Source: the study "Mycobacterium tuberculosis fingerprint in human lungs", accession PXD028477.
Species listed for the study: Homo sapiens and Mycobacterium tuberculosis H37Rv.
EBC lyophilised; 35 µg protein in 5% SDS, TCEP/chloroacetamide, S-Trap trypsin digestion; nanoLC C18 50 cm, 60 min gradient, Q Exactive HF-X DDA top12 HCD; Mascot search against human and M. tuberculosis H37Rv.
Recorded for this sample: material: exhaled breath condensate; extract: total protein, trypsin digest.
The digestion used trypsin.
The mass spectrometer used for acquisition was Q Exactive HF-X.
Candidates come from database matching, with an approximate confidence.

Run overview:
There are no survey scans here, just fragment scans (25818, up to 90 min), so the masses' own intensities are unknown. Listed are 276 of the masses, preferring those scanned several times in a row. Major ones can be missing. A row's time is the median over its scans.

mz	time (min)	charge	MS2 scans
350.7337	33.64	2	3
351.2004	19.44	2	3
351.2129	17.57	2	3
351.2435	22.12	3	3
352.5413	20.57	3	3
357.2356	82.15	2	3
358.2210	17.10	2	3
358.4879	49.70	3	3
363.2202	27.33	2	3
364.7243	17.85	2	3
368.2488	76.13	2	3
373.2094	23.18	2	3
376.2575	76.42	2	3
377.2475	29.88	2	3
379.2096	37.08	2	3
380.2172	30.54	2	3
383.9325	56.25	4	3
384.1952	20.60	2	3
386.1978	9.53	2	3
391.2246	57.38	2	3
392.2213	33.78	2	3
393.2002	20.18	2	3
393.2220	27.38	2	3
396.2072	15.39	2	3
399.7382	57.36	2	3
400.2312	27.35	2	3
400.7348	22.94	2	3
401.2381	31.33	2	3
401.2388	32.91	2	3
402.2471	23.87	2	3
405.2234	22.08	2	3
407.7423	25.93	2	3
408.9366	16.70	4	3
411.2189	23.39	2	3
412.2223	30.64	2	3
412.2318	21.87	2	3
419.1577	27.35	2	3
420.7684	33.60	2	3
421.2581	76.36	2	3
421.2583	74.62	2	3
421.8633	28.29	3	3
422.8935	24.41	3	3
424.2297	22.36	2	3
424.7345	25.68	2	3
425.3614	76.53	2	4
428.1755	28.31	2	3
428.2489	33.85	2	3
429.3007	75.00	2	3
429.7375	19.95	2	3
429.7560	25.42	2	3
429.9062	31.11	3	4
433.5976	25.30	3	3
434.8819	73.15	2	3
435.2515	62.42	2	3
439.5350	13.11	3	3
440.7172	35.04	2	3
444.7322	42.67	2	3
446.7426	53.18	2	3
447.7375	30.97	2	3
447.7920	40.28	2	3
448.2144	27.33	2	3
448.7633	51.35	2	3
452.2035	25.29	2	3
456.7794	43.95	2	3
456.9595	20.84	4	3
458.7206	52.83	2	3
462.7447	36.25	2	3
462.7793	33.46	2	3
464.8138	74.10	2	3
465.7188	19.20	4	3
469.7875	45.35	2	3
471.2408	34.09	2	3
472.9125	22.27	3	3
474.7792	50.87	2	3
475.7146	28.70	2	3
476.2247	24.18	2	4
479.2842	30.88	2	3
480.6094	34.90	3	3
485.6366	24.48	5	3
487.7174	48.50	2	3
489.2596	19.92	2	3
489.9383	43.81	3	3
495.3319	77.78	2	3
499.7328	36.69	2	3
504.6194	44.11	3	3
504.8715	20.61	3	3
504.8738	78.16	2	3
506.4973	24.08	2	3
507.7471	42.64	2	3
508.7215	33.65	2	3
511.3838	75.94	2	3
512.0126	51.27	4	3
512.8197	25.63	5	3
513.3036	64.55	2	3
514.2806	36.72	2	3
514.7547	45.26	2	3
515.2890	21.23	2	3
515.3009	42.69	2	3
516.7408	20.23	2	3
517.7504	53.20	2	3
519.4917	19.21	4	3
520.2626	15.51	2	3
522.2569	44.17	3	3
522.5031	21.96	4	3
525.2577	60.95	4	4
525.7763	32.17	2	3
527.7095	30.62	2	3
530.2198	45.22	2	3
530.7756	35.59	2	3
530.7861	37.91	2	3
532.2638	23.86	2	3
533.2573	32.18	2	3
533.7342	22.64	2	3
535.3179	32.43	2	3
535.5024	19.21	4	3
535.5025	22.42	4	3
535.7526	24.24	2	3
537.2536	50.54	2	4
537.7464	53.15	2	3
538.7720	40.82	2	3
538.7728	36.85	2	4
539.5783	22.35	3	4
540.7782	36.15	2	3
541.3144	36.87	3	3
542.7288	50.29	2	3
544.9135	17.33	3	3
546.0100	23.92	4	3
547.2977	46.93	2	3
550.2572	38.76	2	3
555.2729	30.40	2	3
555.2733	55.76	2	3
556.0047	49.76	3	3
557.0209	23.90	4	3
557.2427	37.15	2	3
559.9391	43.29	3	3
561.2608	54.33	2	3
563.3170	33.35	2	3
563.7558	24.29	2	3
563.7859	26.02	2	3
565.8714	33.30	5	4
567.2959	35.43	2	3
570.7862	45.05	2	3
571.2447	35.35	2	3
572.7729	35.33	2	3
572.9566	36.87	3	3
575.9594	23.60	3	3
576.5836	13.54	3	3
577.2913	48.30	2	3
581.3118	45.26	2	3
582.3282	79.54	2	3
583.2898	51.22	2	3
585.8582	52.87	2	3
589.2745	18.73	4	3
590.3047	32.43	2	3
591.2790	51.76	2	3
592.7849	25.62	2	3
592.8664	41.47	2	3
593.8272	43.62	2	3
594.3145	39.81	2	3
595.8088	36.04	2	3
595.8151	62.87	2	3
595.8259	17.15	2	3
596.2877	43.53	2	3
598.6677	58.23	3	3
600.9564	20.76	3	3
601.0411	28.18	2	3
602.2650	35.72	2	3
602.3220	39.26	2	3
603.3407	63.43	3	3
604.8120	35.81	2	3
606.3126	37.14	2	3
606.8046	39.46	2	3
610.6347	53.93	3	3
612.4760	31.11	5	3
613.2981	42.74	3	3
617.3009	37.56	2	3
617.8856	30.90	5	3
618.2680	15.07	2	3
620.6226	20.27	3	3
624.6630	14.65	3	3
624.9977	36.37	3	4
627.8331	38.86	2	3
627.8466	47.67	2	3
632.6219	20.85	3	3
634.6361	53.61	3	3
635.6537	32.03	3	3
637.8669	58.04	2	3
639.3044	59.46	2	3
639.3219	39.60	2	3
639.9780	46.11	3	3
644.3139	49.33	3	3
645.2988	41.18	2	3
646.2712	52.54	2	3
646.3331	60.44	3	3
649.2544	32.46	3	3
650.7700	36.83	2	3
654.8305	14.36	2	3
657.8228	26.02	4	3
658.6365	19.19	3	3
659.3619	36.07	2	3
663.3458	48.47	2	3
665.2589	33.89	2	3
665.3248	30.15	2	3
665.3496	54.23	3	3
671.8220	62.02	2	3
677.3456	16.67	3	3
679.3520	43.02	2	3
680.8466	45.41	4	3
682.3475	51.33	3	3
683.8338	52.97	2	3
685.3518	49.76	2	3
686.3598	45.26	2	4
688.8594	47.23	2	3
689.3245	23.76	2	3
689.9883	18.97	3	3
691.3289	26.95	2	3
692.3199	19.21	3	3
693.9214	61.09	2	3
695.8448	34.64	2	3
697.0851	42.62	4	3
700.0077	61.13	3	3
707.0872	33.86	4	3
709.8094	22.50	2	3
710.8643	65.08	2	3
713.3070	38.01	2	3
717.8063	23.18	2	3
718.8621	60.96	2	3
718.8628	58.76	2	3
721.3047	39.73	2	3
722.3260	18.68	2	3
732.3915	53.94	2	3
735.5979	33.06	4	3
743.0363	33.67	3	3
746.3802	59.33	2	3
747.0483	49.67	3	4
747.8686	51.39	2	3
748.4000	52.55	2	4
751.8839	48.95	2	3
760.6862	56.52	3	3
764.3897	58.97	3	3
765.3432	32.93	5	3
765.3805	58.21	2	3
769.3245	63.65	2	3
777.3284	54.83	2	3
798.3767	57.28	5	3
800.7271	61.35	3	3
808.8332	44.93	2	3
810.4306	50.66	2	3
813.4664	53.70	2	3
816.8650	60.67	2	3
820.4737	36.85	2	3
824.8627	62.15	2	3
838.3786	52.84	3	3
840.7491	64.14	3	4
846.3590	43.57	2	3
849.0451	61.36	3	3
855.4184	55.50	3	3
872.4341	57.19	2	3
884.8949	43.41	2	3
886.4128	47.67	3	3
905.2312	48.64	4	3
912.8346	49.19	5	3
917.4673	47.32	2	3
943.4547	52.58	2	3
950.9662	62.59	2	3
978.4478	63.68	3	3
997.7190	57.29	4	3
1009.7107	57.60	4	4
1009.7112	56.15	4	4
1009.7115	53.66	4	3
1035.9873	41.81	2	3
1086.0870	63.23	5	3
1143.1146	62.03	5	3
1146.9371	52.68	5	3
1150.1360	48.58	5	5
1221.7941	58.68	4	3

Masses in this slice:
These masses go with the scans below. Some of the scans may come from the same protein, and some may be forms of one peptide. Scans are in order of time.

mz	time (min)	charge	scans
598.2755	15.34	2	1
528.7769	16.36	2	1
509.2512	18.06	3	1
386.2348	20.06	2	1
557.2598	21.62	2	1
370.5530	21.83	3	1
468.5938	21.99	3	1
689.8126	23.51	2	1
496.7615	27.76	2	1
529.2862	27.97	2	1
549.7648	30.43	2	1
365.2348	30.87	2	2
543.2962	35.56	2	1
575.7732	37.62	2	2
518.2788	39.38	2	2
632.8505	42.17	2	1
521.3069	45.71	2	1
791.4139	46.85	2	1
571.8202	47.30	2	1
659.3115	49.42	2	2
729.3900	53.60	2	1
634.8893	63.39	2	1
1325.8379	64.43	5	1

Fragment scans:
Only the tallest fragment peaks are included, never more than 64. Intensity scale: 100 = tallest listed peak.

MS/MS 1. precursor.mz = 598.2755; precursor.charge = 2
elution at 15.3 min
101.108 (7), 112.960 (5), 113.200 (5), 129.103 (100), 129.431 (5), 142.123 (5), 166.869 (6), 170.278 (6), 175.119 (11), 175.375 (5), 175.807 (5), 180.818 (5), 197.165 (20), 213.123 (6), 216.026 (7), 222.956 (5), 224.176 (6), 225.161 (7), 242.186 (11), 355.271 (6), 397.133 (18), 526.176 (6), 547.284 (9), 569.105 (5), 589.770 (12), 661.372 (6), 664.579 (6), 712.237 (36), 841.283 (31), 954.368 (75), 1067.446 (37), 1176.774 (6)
Possible peptides:
- KLLEGEEC(cys)R (very likely, 90%)
From: Keratin, type II cytoskeletal 2 epidermal (KRT2, P35908, Homo sapiens) (or a close relative)
Interpreted peaks: a1 101.108; y1 175.119; b2-H2O 224.176; b2-NH3 225.161; b2 242.186; b3 355.271; y2 397.133; y3 526.176; y5 712.237; y6 841.283; y7 954.368; y8 1067.446

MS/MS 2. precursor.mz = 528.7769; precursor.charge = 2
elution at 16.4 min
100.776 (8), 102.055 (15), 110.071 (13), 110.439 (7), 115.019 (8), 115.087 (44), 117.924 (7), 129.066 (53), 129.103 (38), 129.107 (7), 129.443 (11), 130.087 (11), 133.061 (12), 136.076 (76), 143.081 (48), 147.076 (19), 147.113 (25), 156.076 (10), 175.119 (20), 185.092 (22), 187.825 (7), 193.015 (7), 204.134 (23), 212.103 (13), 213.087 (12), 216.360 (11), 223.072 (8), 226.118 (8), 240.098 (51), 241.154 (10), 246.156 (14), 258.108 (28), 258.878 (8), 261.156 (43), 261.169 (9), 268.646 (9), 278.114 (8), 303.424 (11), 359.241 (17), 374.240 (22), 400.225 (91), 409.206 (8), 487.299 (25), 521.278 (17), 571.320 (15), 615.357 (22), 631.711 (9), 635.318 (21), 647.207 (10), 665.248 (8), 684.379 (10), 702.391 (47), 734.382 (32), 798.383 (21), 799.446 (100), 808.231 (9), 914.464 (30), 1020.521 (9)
Possible peptides:
- AADPSQQLAR (near certain, 99%)
From: Adenosine kinase (adoK, P9WID5, Mycobacterium tuberculosis)
Interpreted peaks: a2 115.087; b2 143.081; y1 175.119; int. PS 185.092; int. DP 213.087; b3-H2O 240.098; y2 246.156; b3 258.108; y3 359.241; y7^2+ 400.225; y4 487.299; y5 615.357; y6-H2O 684.379; y6 702.391; y7 799.446; y8 914.464

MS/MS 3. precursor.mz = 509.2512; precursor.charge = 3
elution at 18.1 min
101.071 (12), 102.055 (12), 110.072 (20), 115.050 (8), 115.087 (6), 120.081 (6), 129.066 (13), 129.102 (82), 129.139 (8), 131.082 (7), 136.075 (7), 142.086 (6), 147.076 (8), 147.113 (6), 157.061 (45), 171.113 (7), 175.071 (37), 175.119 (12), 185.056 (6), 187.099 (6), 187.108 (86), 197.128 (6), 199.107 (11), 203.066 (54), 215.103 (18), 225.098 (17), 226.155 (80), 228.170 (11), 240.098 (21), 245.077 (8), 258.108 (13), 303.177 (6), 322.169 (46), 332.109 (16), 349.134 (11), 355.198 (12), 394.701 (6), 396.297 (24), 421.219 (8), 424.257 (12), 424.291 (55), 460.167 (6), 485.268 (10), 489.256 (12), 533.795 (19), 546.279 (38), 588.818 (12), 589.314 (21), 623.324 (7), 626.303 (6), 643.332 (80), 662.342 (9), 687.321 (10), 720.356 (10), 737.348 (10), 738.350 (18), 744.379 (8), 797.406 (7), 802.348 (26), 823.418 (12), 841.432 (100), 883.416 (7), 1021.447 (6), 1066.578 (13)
Possible peptides:
- SDEQPKPTPGWQR (near certain, 99%)
From: L-gulono-1,4-lactone dehydrogenase (Rv1771, P9WIT3, Mycobacterium tuberculosis)
Interpreted peaks: Imm-Q 101.071; Imm-E 102.055; int. PT-CO 171.113; a2 175.071; y1 175.119; b2-H2O 185.056; int. PT 199.107; b2 203.066; int. PK 226.155; int. EQ-H2O 240.098; int. DE 245.077; int. EQ 258.108; y2 303.177; y5^2+ 322.169; b3 332.109; y7^2+ 421.219; int. PKPT 424.257; b4 460.167; y8^2+ 485.268; y3 489.256; y9^2+ 533.795; y4 546.279; y10-H2O^2+ 588.818; y10-NH3^2+ 589.314; y5-NH3 626.303; y5 643.332; y11^2+ 662.342; y6 744.379; y7-H2O 823.418; y7 841.432; b8 883.416; y9 1066.578

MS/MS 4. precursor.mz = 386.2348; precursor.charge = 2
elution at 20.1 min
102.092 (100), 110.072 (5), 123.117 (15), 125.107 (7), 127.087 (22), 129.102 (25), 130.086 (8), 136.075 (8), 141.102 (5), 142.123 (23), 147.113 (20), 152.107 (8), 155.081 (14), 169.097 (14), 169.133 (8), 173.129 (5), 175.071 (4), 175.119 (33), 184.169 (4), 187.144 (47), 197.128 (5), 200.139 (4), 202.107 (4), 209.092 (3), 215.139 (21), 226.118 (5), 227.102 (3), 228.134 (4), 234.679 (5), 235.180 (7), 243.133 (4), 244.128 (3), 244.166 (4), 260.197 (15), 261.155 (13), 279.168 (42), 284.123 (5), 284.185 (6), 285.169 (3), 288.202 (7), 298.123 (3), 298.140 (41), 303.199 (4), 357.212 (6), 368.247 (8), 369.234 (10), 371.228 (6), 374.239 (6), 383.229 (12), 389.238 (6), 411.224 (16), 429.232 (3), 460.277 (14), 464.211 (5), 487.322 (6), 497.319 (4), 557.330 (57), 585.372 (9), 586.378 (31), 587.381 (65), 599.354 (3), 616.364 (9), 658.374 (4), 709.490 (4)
Possible peptides:
- LTPAEIK (near certain, 99%)
From: Probable succinate dehydrogenase [iron-sulfur subunit] (Succinic dehydrogenase) (Rv0248c, O53670, Mycobacterium tuberculosis)
Interpreted peaks: y1-H2O 129.102; y1-NH3 130.086; y1 147.113; a2 187.144; b2-H2O 197.128; b2 215.139; y2 260.197; y5^2+ 279.168; int. PAE 298.140; y3-H2O 371.228; b4 383.229; y3 389.238; int. PAEI 411.224; y4 460.277; y5 557.330; y6 658.374

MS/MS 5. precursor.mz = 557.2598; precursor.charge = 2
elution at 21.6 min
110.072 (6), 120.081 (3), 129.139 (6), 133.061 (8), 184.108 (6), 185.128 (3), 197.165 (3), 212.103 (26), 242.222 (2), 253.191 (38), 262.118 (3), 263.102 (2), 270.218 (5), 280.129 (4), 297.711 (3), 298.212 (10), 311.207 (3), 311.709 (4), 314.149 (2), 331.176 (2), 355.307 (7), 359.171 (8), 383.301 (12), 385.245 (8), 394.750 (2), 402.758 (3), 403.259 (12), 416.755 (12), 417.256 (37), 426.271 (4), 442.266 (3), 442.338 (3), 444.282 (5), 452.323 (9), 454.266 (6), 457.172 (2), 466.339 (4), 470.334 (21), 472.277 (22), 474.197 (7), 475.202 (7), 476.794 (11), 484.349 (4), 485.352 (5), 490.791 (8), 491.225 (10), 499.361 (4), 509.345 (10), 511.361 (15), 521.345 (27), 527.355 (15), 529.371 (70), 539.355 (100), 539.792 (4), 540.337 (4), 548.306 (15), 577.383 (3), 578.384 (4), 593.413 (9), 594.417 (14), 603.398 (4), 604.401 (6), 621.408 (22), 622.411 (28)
Possible peptides: no reliable match

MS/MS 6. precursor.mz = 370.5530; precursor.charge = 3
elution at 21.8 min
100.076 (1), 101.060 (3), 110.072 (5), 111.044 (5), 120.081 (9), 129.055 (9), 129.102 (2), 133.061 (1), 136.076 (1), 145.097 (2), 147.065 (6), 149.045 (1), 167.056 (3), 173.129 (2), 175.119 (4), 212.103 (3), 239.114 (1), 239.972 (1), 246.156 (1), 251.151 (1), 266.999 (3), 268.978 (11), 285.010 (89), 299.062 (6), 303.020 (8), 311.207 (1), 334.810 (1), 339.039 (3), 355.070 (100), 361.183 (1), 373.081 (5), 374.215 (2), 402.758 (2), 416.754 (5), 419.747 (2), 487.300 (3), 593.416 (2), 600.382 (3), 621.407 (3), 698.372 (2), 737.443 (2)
Possible peptides:
- ATVTHLIQAR (very likely, 90%)
From: Gamma-glutamyl phosphate reductase (proA, P9WHV1, Mycobacterium tuberculosis)
Interpreted peaks: Imm-H 110.072; a2 145.097; y1 175.119; y2 246.156; y3 374.215; y7^2+ 419.747; y4 487.300; y5 600.382; y6 737.443

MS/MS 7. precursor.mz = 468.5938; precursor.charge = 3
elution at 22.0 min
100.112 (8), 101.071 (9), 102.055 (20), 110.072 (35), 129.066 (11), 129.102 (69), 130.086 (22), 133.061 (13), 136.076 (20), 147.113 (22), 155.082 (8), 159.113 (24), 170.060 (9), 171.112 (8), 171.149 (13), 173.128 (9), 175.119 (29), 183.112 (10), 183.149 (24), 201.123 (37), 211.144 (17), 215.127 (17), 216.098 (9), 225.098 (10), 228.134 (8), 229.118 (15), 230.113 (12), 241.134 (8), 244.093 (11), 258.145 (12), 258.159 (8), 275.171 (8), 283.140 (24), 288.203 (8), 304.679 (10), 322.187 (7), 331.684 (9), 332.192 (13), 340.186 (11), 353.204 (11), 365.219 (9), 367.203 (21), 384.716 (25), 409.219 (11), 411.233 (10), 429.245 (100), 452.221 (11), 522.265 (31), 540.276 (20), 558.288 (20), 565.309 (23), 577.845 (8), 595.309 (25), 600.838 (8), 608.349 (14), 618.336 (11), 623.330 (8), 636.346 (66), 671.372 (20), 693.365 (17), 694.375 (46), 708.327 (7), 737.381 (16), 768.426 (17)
Possible peptides:
- ALHSVGAPLEPGQK (near certain, 99%)
From: Phosphoenolpyruvate carboxykinase [GTP] (pckG, P9WIH3, Mycobacterium tuberculosis)
Interpreted peaks: Imm-Q 101.071; Imm-E 102.055; Imm-H 110.072; int. GA 129.066; y1-H2O 129.102; y1-NH3 130.086; y1 147.113; int. PG 155.082; int. PL-CO 183.149; int. PL 211.144; y4^2+ 215.127; int. HS 225.098; int. VGA 228.134; y2-NH3 258.145; y2 275.171; int. PGQ 283.140; b3 322.187; y3 332.192; int. PLE 340.186; b8^2+ 367.203; y7^2+ 384.716; b4 409.219; y8-H2O^2+ 411.233; y4 429.245; y5-H2O 540.276; y5 558.288; b6 565.309; a7 608.349; b7-H2O 618.336; b7 636.346; y6 671.372; y7 768.426

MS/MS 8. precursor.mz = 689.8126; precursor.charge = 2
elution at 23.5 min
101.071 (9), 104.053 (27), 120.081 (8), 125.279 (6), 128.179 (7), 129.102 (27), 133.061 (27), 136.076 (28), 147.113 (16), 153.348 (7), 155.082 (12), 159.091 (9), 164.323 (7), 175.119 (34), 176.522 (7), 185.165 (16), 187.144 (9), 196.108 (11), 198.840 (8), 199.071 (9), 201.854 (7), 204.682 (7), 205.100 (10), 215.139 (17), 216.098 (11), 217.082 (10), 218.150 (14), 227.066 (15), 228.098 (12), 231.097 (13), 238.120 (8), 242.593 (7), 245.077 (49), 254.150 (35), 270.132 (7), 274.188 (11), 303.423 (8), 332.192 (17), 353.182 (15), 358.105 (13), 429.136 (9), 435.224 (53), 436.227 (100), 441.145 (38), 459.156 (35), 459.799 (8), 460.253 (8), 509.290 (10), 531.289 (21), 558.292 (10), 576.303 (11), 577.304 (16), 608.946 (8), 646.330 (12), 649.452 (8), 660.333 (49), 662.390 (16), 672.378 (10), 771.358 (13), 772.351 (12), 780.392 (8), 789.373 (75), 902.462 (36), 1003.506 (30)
Possible peptides:
- EDMTLEEAQNAK (near certain, 99%)
From: S-adenosylmethionine-dependent methyltransferase UmaA (umaA, Q6MX39, Mycobacterium tuberculosis)
Interpreted peaks: Imm-Q 101.071; Imm-M 104.053; y1-H2O 129.102; y1 147.113; a2 217.082; y2 218.150; b2-H2O 227.066; b2 245.077; y3 332.192; b3-H2O 358.105; b4-H2O 459.156; y4 460.253; y5 531.289; y6 660.333; y7-H2O 771.358; y7-NH3 772.351; y7 789.373; y8 902.462; y9 1003.506

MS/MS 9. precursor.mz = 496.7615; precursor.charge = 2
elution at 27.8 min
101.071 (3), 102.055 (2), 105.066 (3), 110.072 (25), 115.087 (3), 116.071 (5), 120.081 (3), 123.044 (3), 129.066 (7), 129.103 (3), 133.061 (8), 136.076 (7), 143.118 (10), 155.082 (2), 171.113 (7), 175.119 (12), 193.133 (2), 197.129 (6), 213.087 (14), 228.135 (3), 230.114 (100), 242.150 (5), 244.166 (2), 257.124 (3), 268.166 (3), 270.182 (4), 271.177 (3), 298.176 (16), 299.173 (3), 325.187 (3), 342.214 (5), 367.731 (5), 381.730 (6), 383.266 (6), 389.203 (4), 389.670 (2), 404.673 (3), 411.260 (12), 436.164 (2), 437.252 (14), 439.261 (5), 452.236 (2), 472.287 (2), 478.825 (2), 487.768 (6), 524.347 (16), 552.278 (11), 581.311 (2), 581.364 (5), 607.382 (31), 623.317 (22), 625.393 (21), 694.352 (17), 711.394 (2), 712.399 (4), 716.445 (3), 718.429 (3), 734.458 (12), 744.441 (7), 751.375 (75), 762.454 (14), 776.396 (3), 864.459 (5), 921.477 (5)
Possible peptides:
- AGLGAADYVR (near certain, 99%)
From: Probable succinate dehydrogenase [iron-sulfur subunit] (Succinic dehydrogenase) (Rv0248c, O53670, Mycobacterium tuberculosis)
Interpreted peaks: a2 101.071; b2 129.066; Imm-Y 136.076; y1 175.119; int. GLG 228.135; b3 242.150; a4 271.177; b4 299.173; y3 437.252; y9-H2O^2+ 452.236; y4 552.278; y5 623.317; y6 694.352; y7 751.375; y8 864.459; y9 921.477

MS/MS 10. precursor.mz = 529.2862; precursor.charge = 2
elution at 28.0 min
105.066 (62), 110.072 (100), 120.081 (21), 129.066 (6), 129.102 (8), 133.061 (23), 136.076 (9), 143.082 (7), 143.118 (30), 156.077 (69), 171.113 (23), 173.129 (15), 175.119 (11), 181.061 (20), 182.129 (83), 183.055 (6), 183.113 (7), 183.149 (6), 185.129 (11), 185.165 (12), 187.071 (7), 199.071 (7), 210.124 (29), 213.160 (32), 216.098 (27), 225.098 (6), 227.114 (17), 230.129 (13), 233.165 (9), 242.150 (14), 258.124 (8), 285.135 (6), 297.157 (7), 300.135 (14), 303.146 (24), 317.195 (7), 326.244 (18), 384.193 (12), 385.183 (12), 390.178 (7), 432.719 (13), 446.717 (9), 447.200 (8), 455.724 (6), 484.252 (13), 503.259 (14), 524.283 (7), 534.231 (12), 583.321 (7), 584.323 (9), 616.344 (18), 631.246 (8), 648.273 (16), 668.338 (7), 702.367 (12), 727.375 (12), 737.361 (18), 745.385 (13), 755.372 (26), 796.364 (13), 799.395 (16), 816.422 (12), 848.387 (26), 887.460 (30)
Possible peptides:
- AVAAELADAAR (near certain, 99%)
From: 3-alpha-(or 20-beta)-hydroxysteroid dehydrogenase (fabG3, P9WGT1, Mycobacterium tuberculosis)
Interpreted peaks: a2 143.118; b2 171.113; y1 175.119; b3 242.150; y3 317.195; y5 503.259; y6 616.344; y7-H2O 727.375; y7 745.385; y8-NH3 799.395; y8 816.422; y9 887.460

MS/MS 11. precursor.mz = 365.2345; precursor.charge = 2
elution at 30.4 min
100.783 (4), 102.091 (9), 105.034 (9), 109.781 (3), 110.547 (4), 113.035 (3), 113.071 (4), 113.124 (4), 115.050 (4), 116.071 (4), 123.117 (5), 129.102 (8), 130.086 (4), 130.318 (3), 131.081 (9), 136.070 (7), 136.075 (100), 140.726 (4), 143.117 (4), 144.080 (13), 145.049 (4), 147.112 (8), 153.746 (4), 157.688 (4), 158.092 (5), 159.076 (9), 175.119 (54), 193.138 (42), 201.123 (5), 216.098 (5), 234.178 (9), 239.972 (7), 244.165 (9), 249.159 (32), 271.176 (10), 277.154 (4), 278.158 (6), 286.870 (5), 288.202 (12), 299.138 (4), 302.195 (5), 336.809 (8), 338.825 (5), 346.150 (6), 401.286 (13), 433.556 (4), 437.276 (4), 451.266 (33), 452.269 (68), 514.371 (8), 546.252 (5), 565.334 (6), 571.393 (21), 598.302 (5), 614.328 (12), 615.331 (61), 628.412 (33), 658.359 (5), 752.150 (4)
Possible peptides:
- TGGLLLR (toss-up, 50%)
- TGGILLR (toss-up, 50%)
From: Uncharacterized protein (Rv1742, O33271, Mycobacterium tuberculosis)
Interpreted peaks under the best match: a2 131.081; y1-NH3 158.092; b2 159.076; y1 175.119; b3 216.098; y2-NH3 271.176; y2 288.202; y3 401.286; y4 514.371; y5 571.393; y6 628.412

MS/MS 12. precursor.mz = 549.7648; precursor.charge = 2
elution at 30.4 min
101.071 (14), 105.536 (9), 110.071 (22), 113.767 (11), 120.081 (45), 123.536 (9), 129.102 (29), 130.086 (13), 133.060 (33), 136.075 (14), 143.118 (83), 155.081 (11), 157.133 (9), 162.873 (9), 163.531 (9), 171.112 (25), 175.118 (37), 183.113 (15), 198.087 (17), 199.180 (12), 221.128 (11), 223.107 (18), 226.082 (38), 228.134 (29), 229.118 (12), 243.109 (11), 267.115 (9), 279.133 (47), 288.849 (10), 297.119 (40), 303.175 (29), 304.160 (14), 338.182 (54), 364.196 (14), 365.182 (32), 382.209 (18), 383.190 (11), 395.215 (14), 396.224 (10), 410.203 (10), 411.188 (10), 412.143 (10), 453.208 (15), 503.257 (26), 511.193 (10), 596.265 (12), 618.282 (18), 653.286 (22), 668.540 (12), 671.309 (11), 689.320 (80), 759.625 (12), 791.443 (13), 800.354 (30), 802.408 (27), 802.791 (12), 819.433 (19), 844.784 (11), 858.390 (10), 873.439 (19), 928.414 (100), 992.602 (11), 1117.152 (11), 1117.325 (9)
Possible peptides:
- AVGAFAEDYR (near certain, 99%)
From: Uncharacterized protein Rv2574 (Rv2574, P9WL87, Mycobacterium tuberculosis)
Interpreted peaks: Imm-F 120.081; Imm-Y 136.075; a2 143.118; b2 171.112; y1 175.118; b3 228.134; y2 338.182; y3 453.208; y5 653.286; y6 800.354; y8 928.414

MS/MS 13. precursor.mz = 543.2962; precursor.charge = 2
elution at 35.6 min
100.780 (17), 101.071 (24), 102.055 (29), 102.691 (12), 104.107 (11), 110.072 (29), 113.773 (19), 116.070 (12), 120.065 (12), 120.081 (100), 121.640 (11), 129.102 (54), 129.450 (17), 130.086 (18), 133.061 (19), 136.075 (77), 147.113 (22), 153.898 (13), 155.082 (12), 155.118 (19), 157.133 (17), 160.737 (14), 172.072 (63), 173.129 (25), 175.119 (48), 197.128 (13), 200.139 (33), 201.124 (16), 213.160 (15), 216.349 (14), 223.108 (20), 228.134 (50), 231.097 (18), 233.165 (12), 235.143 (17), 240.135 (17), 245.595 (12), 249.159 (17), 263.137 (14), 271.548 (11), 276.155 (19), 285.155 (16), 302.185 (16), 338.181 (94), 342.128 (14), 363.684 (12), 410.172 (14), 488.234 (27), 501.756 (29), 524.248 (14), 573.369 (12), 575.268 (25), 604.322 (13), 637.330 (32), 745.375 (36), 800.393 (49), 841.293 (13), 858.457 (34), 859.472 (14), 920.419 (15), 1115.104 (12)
Possible peptides:
- INLGLSPDEK (near certain, 99%)
From: ESX-1 secretion-associated protein EspI (espI, P9WJC5, Mycobacterium tuberculosis)
Interpreted peaks: Imm-E 102.055; y1-H2O 129.102; y1-NH3 130.086; y1 147.113; a2 200.139; b2 228.134; y2 276.155; y4 488.234; y5 575.268; y7 745.375; y8 858.457

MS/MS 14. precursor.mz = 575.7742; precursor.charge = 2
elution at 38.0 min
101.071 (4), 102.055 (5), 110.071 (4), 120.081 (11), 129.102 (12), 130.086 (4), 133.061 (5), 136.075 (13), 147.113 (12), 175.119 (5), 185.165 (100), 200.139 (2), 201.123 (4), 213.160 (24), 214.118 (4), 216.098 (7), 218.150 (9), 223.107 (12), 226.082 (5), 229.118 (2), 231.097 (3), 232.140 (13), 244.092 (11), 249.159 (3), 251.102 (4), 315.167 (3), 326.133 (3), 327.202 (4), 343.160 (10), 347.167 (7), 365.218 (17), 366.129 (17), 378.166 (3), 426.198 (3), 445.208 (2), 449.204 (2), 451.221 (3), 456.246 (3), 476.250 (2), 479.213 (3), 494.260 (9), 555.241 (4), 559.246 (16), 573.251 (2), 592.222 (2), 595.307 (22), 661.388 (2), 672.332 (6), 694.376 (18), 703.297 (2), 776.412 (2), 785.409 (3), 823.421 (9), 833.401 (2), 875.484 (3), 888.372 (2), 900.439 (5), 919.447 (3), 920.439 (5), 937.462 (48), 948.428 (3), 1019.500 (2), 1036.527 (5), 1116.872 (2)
Possible peptides:
- SYDILPDDGR (near certain, 99%)
From: S-adenosylmethionine-dependent methyltransferase UmaA (umaA, Q6MX39, Mycobacterium tuberculosis) (or a close relative)
Interpreted peaks: Imm-Y 136.075; y1 175.119; a2 223.107; y2 232.140; b2 251.102; y3 347.167; b3 366.129; a4 451.221; b4 479.213; y5 559.246; y6 672.332; y7 785.409; y8 900.439

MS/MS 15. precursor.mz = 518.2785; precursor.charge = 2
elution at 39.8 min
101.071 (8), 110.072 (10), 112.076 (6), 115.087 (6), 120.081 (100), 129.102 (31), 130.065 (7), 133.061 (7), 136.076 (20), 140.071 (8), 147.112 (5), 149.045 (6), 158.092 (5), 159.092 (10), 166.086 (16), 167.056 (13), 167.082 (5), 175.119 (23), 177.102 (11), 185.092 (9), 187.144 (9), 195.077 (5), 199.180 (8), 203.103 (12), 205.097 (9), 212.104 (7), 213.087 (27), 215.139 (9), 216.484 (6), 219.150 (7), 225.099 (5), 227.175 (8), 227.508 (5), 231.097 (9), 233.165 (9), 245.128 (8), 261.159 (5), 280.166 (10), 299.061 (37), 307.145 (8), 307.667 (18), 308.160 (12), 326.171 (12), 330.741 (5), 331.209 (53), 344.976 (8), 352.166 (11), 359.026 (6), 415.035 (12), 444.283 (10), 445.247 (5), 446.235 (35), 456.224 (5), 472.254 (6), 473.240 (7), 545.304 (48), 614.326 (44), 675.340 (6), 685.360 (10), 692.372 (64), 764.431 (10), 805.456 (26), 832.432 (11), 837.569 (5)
Possible peptides:
- ETLFVDGVR (near certain, 99%)
From: Conserved protein (Rv3205c, O05861, Mycobacterium tuberculosis)
Interpreted peaks: Imm-F 120.081; y1-NH3 158.092; y1 175.119; int. TL-CO 187.144; a2 203.103; b2-H2O 213.087; int. TL 215.139; b2 231.097; int. LF-CO 233.165; int. LF 261.159; b3-H2O 326.171; y3 331.209; y8-NH3^2+ 445.247; y4 446.235; b4-H2O 473.240; y5 545.304; y6-NH3 675.340; y6 692.372; y7 805.456

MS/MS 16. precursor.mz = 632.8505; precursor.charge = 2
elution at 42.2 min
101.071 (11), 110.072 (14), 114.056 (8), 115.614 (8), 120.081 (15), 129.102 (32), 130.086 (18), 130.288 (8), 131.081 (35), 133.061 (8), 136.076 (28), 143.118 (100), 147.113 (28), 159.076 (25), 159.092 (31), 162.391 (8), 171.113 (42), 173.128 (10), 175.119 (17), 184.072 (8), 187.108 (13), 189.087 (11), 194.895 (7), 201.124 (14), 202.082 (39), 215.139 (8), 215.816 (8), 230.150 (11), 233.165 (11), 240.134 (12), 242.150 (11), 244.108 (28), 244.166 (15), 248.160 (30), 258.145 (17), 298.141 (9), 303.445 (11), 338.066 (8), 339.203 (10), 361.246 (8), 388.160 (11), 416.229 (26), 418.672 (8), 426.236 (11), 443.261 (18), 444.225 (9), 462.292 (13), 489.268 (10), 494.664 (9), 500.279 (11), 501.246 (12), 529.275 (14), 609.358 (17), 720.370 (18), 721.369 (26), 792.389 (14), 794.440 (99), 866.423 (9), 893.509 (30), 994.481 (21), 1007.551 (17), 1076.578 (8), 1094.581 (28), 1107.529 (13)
Possible peptides:
- GISNVGQFTLTK (near certain, 99%)
From: S-adenosylmethionine-dependent methyltransferase UmaA (umaA, Q6MX39, Mycobacterium tuberculosis)
Interpreted peaks: Imm-Q 101.071; Imm-F 120.081; y1-H2O 129.102; y1-NH3 130.086; a2 143.118; y1 147.113; b2 171.113; int. IS-CO 173.128; int. SN-H2O 184.072; int. IS 201.124; int. SN 202.082; int. TL 215.139; a3 230.150; b3-H2O 240.134; y2 248.160; b3 258.145; y3 361.246; y4 462.292; y5 609.358; y7 794.440; y8 893.509; y9 1007.551; y10-H2O 1076.578; y10 1094.581

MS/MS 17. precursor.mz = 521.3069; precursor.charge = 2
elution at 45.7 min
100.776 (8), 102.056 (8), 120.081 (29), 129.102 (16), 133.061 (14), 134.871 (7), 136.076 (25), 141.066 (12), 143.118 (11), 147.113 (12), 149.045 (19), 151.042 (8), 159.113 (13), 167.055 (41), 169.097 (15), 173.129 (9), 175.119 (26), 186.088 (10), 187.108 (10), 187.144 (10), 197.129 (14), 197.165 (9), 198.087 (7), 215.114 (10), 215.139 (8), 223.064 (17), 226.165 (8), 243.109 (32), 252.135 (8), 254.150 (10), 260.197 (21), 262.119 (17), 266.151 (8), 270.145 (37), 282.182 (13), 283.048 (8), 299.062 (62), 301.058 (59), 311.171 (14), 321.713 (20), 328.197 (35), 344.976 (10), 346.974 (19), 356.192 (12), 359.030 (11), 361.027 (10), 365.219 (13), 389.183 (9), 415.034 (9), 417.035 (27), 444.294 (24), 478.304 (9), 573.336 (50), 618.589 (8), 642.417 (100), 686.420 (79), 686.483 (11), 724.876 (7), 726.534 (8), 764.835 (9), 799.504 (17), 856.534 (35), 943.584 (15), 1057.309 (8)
Possible peptides:
- GGAGLIEAVVR (near certain, 99%)
From: Gamma-glutamyl phosphate reductase (proA, P9WHV1, Mycobacterium tuberculosis)
Interpreted peaks: Imm-E 102.056; y1 175.119; b3 186.088; a4 215.114; b4 243.109; a5 328.197; b5 356.192; y4 444.294; y5 573.336; y6 686.420; y7 799.504; y8 856.534

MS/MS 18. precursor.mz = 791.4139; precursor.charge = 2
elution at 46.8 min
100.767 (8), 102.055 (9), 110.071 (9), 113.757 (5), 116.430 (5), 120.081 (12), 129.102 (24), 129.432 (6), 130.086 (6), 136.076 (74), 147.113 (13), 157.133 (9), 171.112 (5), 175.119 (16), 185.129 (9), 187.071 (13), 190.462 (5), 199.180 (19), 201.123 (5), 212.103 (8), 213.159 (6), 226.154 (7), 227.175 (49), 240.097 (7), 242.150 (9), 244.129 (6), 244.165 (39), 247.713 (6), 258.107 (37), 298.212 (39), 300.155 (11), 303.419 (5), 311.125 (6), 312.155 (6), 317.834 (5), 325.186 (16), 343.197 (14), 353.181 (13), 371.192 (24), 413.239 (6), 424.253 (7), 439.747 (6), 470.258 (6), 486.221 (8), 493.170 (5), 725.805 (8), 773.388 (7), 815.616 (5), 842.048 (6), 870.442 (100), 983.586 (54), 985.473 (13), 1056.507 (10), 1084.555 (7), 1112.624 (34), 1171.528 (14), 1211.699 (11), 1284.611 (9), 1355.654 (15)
Possible peptides:
- ILALDADPGAGNLADR (near certain, 99%)
From: ESX-1 secretion-associated protein EspI (espI, P9WJC5, Mycobacterium tuberculosis)
Interpreted peaks: y1 175.119; a2 199.180; b2 227.175; b3 298.212; int. ALD 300.155; int. ALDA 371.192; int. LALD 413.239; y8 773.388; y9 870.442; y10 985.473; y11 1056.507; y12 1171.528; y13 1284.611; y14 1355.654

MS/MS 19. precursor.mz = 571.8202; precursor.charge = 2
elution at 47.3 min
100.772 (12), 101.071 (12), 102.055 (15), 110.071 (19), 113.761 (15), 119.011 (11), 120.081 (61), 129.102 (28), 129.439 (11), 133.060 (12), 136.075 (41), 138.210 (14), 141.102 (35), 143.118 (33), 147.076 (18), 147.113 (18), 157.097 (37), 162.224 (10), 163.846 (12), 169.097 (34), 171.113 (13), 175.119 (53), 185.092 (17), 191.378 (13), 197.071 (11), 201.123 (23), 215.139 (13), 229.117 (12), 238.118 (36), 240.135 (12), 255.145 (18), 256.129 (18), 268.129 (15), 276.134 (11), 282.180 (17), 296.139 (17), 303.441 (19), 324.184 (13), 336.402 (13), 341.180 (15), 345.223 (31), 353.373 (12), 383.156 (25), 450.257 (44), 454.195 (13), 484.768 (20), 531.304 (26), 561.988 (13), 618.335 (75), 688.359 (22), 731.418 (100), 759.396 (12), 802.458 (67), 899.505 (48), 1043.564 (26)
Possible peptides:
- VGSPALSAWVR (near certain, 99%)
From: ESX-5 secretion system protein EccE5 (eccE5, P9WJE3, Mycobacterium tuberculosis)
Interpreted peaks: a2 129.102; int. PA-CO 141.102; b2 157.097; int. PA 169.097; y1 175.119; int. SP 185.092; int. LS 201.123; int. SPA-H2O 238.118; int. SPA 256.129; int. PAL 282.180; b4 341.180; y8^2+ 450.257; y9-H2O^2+ 484.768; y4 531.304; y5 618.335; y6 731.418; y7 802.458; y8 899.505; y10 1043.564

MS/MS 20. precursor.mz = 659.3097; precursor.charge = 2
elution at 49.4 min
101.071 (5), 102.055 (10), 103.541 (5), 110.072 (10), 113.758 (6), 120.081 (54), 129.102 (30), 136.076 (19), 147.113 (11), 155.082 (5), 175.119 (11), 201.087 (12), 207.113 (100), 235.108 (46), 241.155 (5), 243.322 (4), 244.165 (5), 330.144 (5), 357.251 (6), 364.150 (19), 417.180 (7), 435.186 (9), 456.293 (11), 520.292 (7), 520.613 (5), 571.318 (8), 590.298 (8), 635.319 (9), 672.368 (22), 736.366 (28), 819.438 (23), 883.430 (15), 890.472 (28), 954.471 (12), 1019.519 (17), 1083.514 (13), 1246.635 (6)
Possible peptides:
- SFEAFTDVVM(ox)R (near certain, 99%)
From: Conserved protein (Rv0831c, O53842, Mycobacterium tuberculosis)
Interpreted peaks: Imm-E 102.055; Imm-F 120.081; y1 175.119; int. EA 201.087; a2 207.113; b2 235.108; b3 364.150; b4-H2O 417.180; b4 435.186; y4-CH4SO 456.293; y4 520.292; y5-CH4SO 571.318; y5 635.319; y6-CH4SO 672.368; y6 736.366; y7-CH4SO 819.438; y7 883.430; y8-CH4SO 890.472; y8 954.471; y9-CH4SO 1019.519; y9 1083.514

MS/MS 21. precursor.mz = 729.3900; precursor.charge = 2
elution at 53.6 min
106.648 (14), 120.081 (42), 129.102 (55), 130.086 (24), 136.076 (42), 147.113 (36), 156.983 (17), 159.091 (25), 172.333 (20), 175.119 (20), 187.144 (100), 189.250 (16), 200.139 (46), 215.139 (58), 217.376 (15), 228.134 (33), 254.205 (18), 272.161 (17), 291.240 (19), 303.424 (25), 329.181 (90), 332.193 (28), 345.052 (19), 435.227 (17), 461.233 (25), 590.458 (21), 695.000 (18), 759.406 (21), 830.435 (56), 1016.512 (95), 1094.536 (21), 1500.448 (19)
Possible peptides:
- TLNIWAANLEANK (near certain, 99%)
From: S-adenosylmethionine-dependent methyltransferase UmaA (umaA, Q6MX39, Mycobacterium tuberculosis)
Interpreted peaks: y1-H2O 129.102; y1-NH3 130.086; y1 147.113; Imm-W 159.091; a2 187.144; int. LN-CO 200.139; b2 215.139; int. LN 228.134; b3 329.181; y3 332.193; y4 461.233; y7 759.406; y8 830.435; y9 1016.512

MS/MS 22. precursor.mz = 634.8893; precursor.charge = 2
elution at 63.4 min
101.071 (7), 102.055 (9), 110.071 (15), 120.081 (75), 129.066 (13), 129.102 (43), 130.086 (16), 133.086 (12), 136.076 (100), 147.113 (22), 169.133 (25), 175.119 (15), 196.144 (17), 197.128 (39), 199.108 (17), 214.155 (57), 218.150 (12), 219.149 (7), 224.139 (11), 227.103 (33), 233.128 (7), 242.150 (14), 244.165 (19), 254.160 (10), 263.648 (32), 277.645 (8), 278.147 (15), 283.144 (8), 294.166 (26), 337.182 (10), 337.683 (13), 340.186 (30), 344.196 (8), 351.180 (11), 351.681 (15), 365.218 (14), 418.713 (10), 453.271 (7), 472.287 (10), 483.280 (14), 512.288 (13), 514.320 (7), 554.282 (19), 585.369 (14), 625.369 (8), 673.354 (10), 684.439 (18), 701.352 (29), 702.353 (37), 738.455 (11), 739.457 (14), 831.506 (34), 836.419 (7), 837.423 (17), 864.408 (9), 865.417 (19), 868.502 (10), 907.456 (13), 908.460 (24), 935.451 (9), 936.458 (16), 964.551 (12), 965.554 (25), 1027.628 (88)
Possible peptides:
- QIPVFVLTPVR (near certain, 99%)
From: F420H(2)-dependent quinone reductase Rv1558 (Rv1558, P9WP11, Mycobacterium tuberculosis)
Interpreted peaks: a1 101.071; Imm-F 120.081; y1 175.119; a2 214.155; b2-H2O 224.139; b2 242.150; int. PVF 344.196; y4 472.287; y9^2+ 514.320; y5 585.369; y6 684.439; y7 831.506; y9 1027.628

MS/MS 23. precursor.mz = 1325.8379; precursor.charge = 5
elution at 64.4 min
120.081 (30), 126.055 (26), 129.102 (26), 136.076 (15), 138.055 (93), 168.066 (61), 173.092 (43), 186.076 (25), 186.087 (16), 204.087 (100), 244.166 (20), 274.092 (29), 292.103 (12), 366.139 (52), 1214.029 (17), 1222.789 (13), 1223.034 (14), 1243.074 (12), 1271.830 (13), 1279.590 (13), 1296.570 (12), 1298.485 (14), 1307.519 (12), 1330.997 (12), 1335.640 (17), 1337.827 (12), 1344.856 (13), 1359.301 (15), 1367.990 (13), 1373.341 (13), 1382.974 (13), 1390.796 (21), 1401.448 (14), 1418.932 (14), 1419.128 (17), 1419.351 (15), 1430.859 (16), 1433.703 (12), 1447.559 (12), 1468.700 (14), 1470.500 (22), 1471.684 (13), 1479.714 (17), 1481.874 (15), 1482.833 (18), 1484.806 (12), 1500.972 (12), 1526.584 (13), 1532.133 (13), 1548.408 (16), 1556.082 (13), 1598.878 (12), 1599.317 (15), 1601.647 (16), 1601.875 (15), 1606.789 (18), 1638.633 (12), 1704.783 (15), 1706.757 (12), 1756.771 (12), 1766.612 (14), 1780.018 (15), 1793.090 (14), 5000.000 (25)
Possible peptides: unknown

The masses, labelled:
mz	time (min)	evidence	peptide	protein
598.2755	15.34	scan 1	KLLEGEEC(cys)R	KRT2 (or a close relative)
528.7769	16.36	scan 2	AADPSQQLAR	adoK
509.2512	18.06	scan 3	SDEQPKPTPGWQR	Rv1771
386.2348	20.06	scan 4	LTPAEIK	Probable succinate dehydrogenase [iron-sulfur subunit] (Succinic dehydrogenase) (O53670)
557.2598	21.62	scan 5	no label	-
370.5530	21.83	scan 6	ATVTHLIQAR	proA
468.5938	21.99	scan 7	ALHSVGAPLEPGQK	pckG
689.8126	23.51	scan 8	EDMTLEEAQNAK	umaA
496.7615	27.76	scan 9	AGLGAADYVR	Probable succinate dehydrogenase [iron-sulfur subunit] (Succinic dehydrogenase) (O53670)
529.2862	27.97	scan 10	AVAAELADAAR	fabG3
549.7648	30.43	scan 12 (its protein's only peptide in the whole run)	AVGAFAEDYR	Rv2574 (rests on one peptide)
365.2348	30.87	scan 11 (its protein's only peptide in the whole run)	TGGLLLR (I or L uncertain)	Uncharacterized protein (O33271) (rests on one peptide)
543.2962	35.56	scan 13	INLGLSPDEK	espI
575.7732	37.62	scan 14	SYDILPDDGR	umaA (or a close relative)
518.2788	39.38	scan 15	ETLFVDGVR	Conserved protein (O05861)
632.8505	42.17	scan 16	GISNVGQFTLTK	umaA
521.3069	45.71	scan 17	GGAGLIEAVVR	proA
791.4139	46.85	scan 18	ILALDADPGAGNLADR	espI
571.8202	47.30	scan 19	VGSPALSAWVR	eccE5
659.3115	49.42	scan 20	SFEAFTDVVM(ox)R	Conserved protein (O53842)
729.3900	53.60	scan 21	TLNIWAANLEANK	umaA
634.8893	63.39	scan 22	QIPVFVLTPVR	Rv1558
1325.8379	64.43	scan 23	no label	-

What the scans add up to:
- Scans 4 and 9: 2 peptides of Probable succinate dehydrogenase [iron-sulfur subunit] (Succinic dehydrogenase) (Rv0248c, O53670, Mycobacterium tuberculosis). These scans cover residues 352-358 and 439-448 of its 646 residues.
- Scans 6 and 17: 2 peptides of Gamma-glutamyl phosphate reductase (proA, P9WHV1, Mycobacterium tuberculosis). These scans cover residues 195-204 and 214-224 of its 415 residues.
- Scans 8, 14, 16 and 21: 4 peptides of S-adenosylmethionine-dependent methyltransferase UmaA (umaA, Q6MX39, Mycobacterium tuberculosis). These scans cover residues 40-51, 153-162, 234-246 and 275-286 of its 286 residues. 1 of the peptides could also come from a close relative.
- Scans 13 and 18: 2 peptides of ESX-1 secretion-associated protein EspI (espI, P9WJC5, Mycobacterium tuberculosis). These scans cover residues 391-400 and 449-464 of its 666 residues.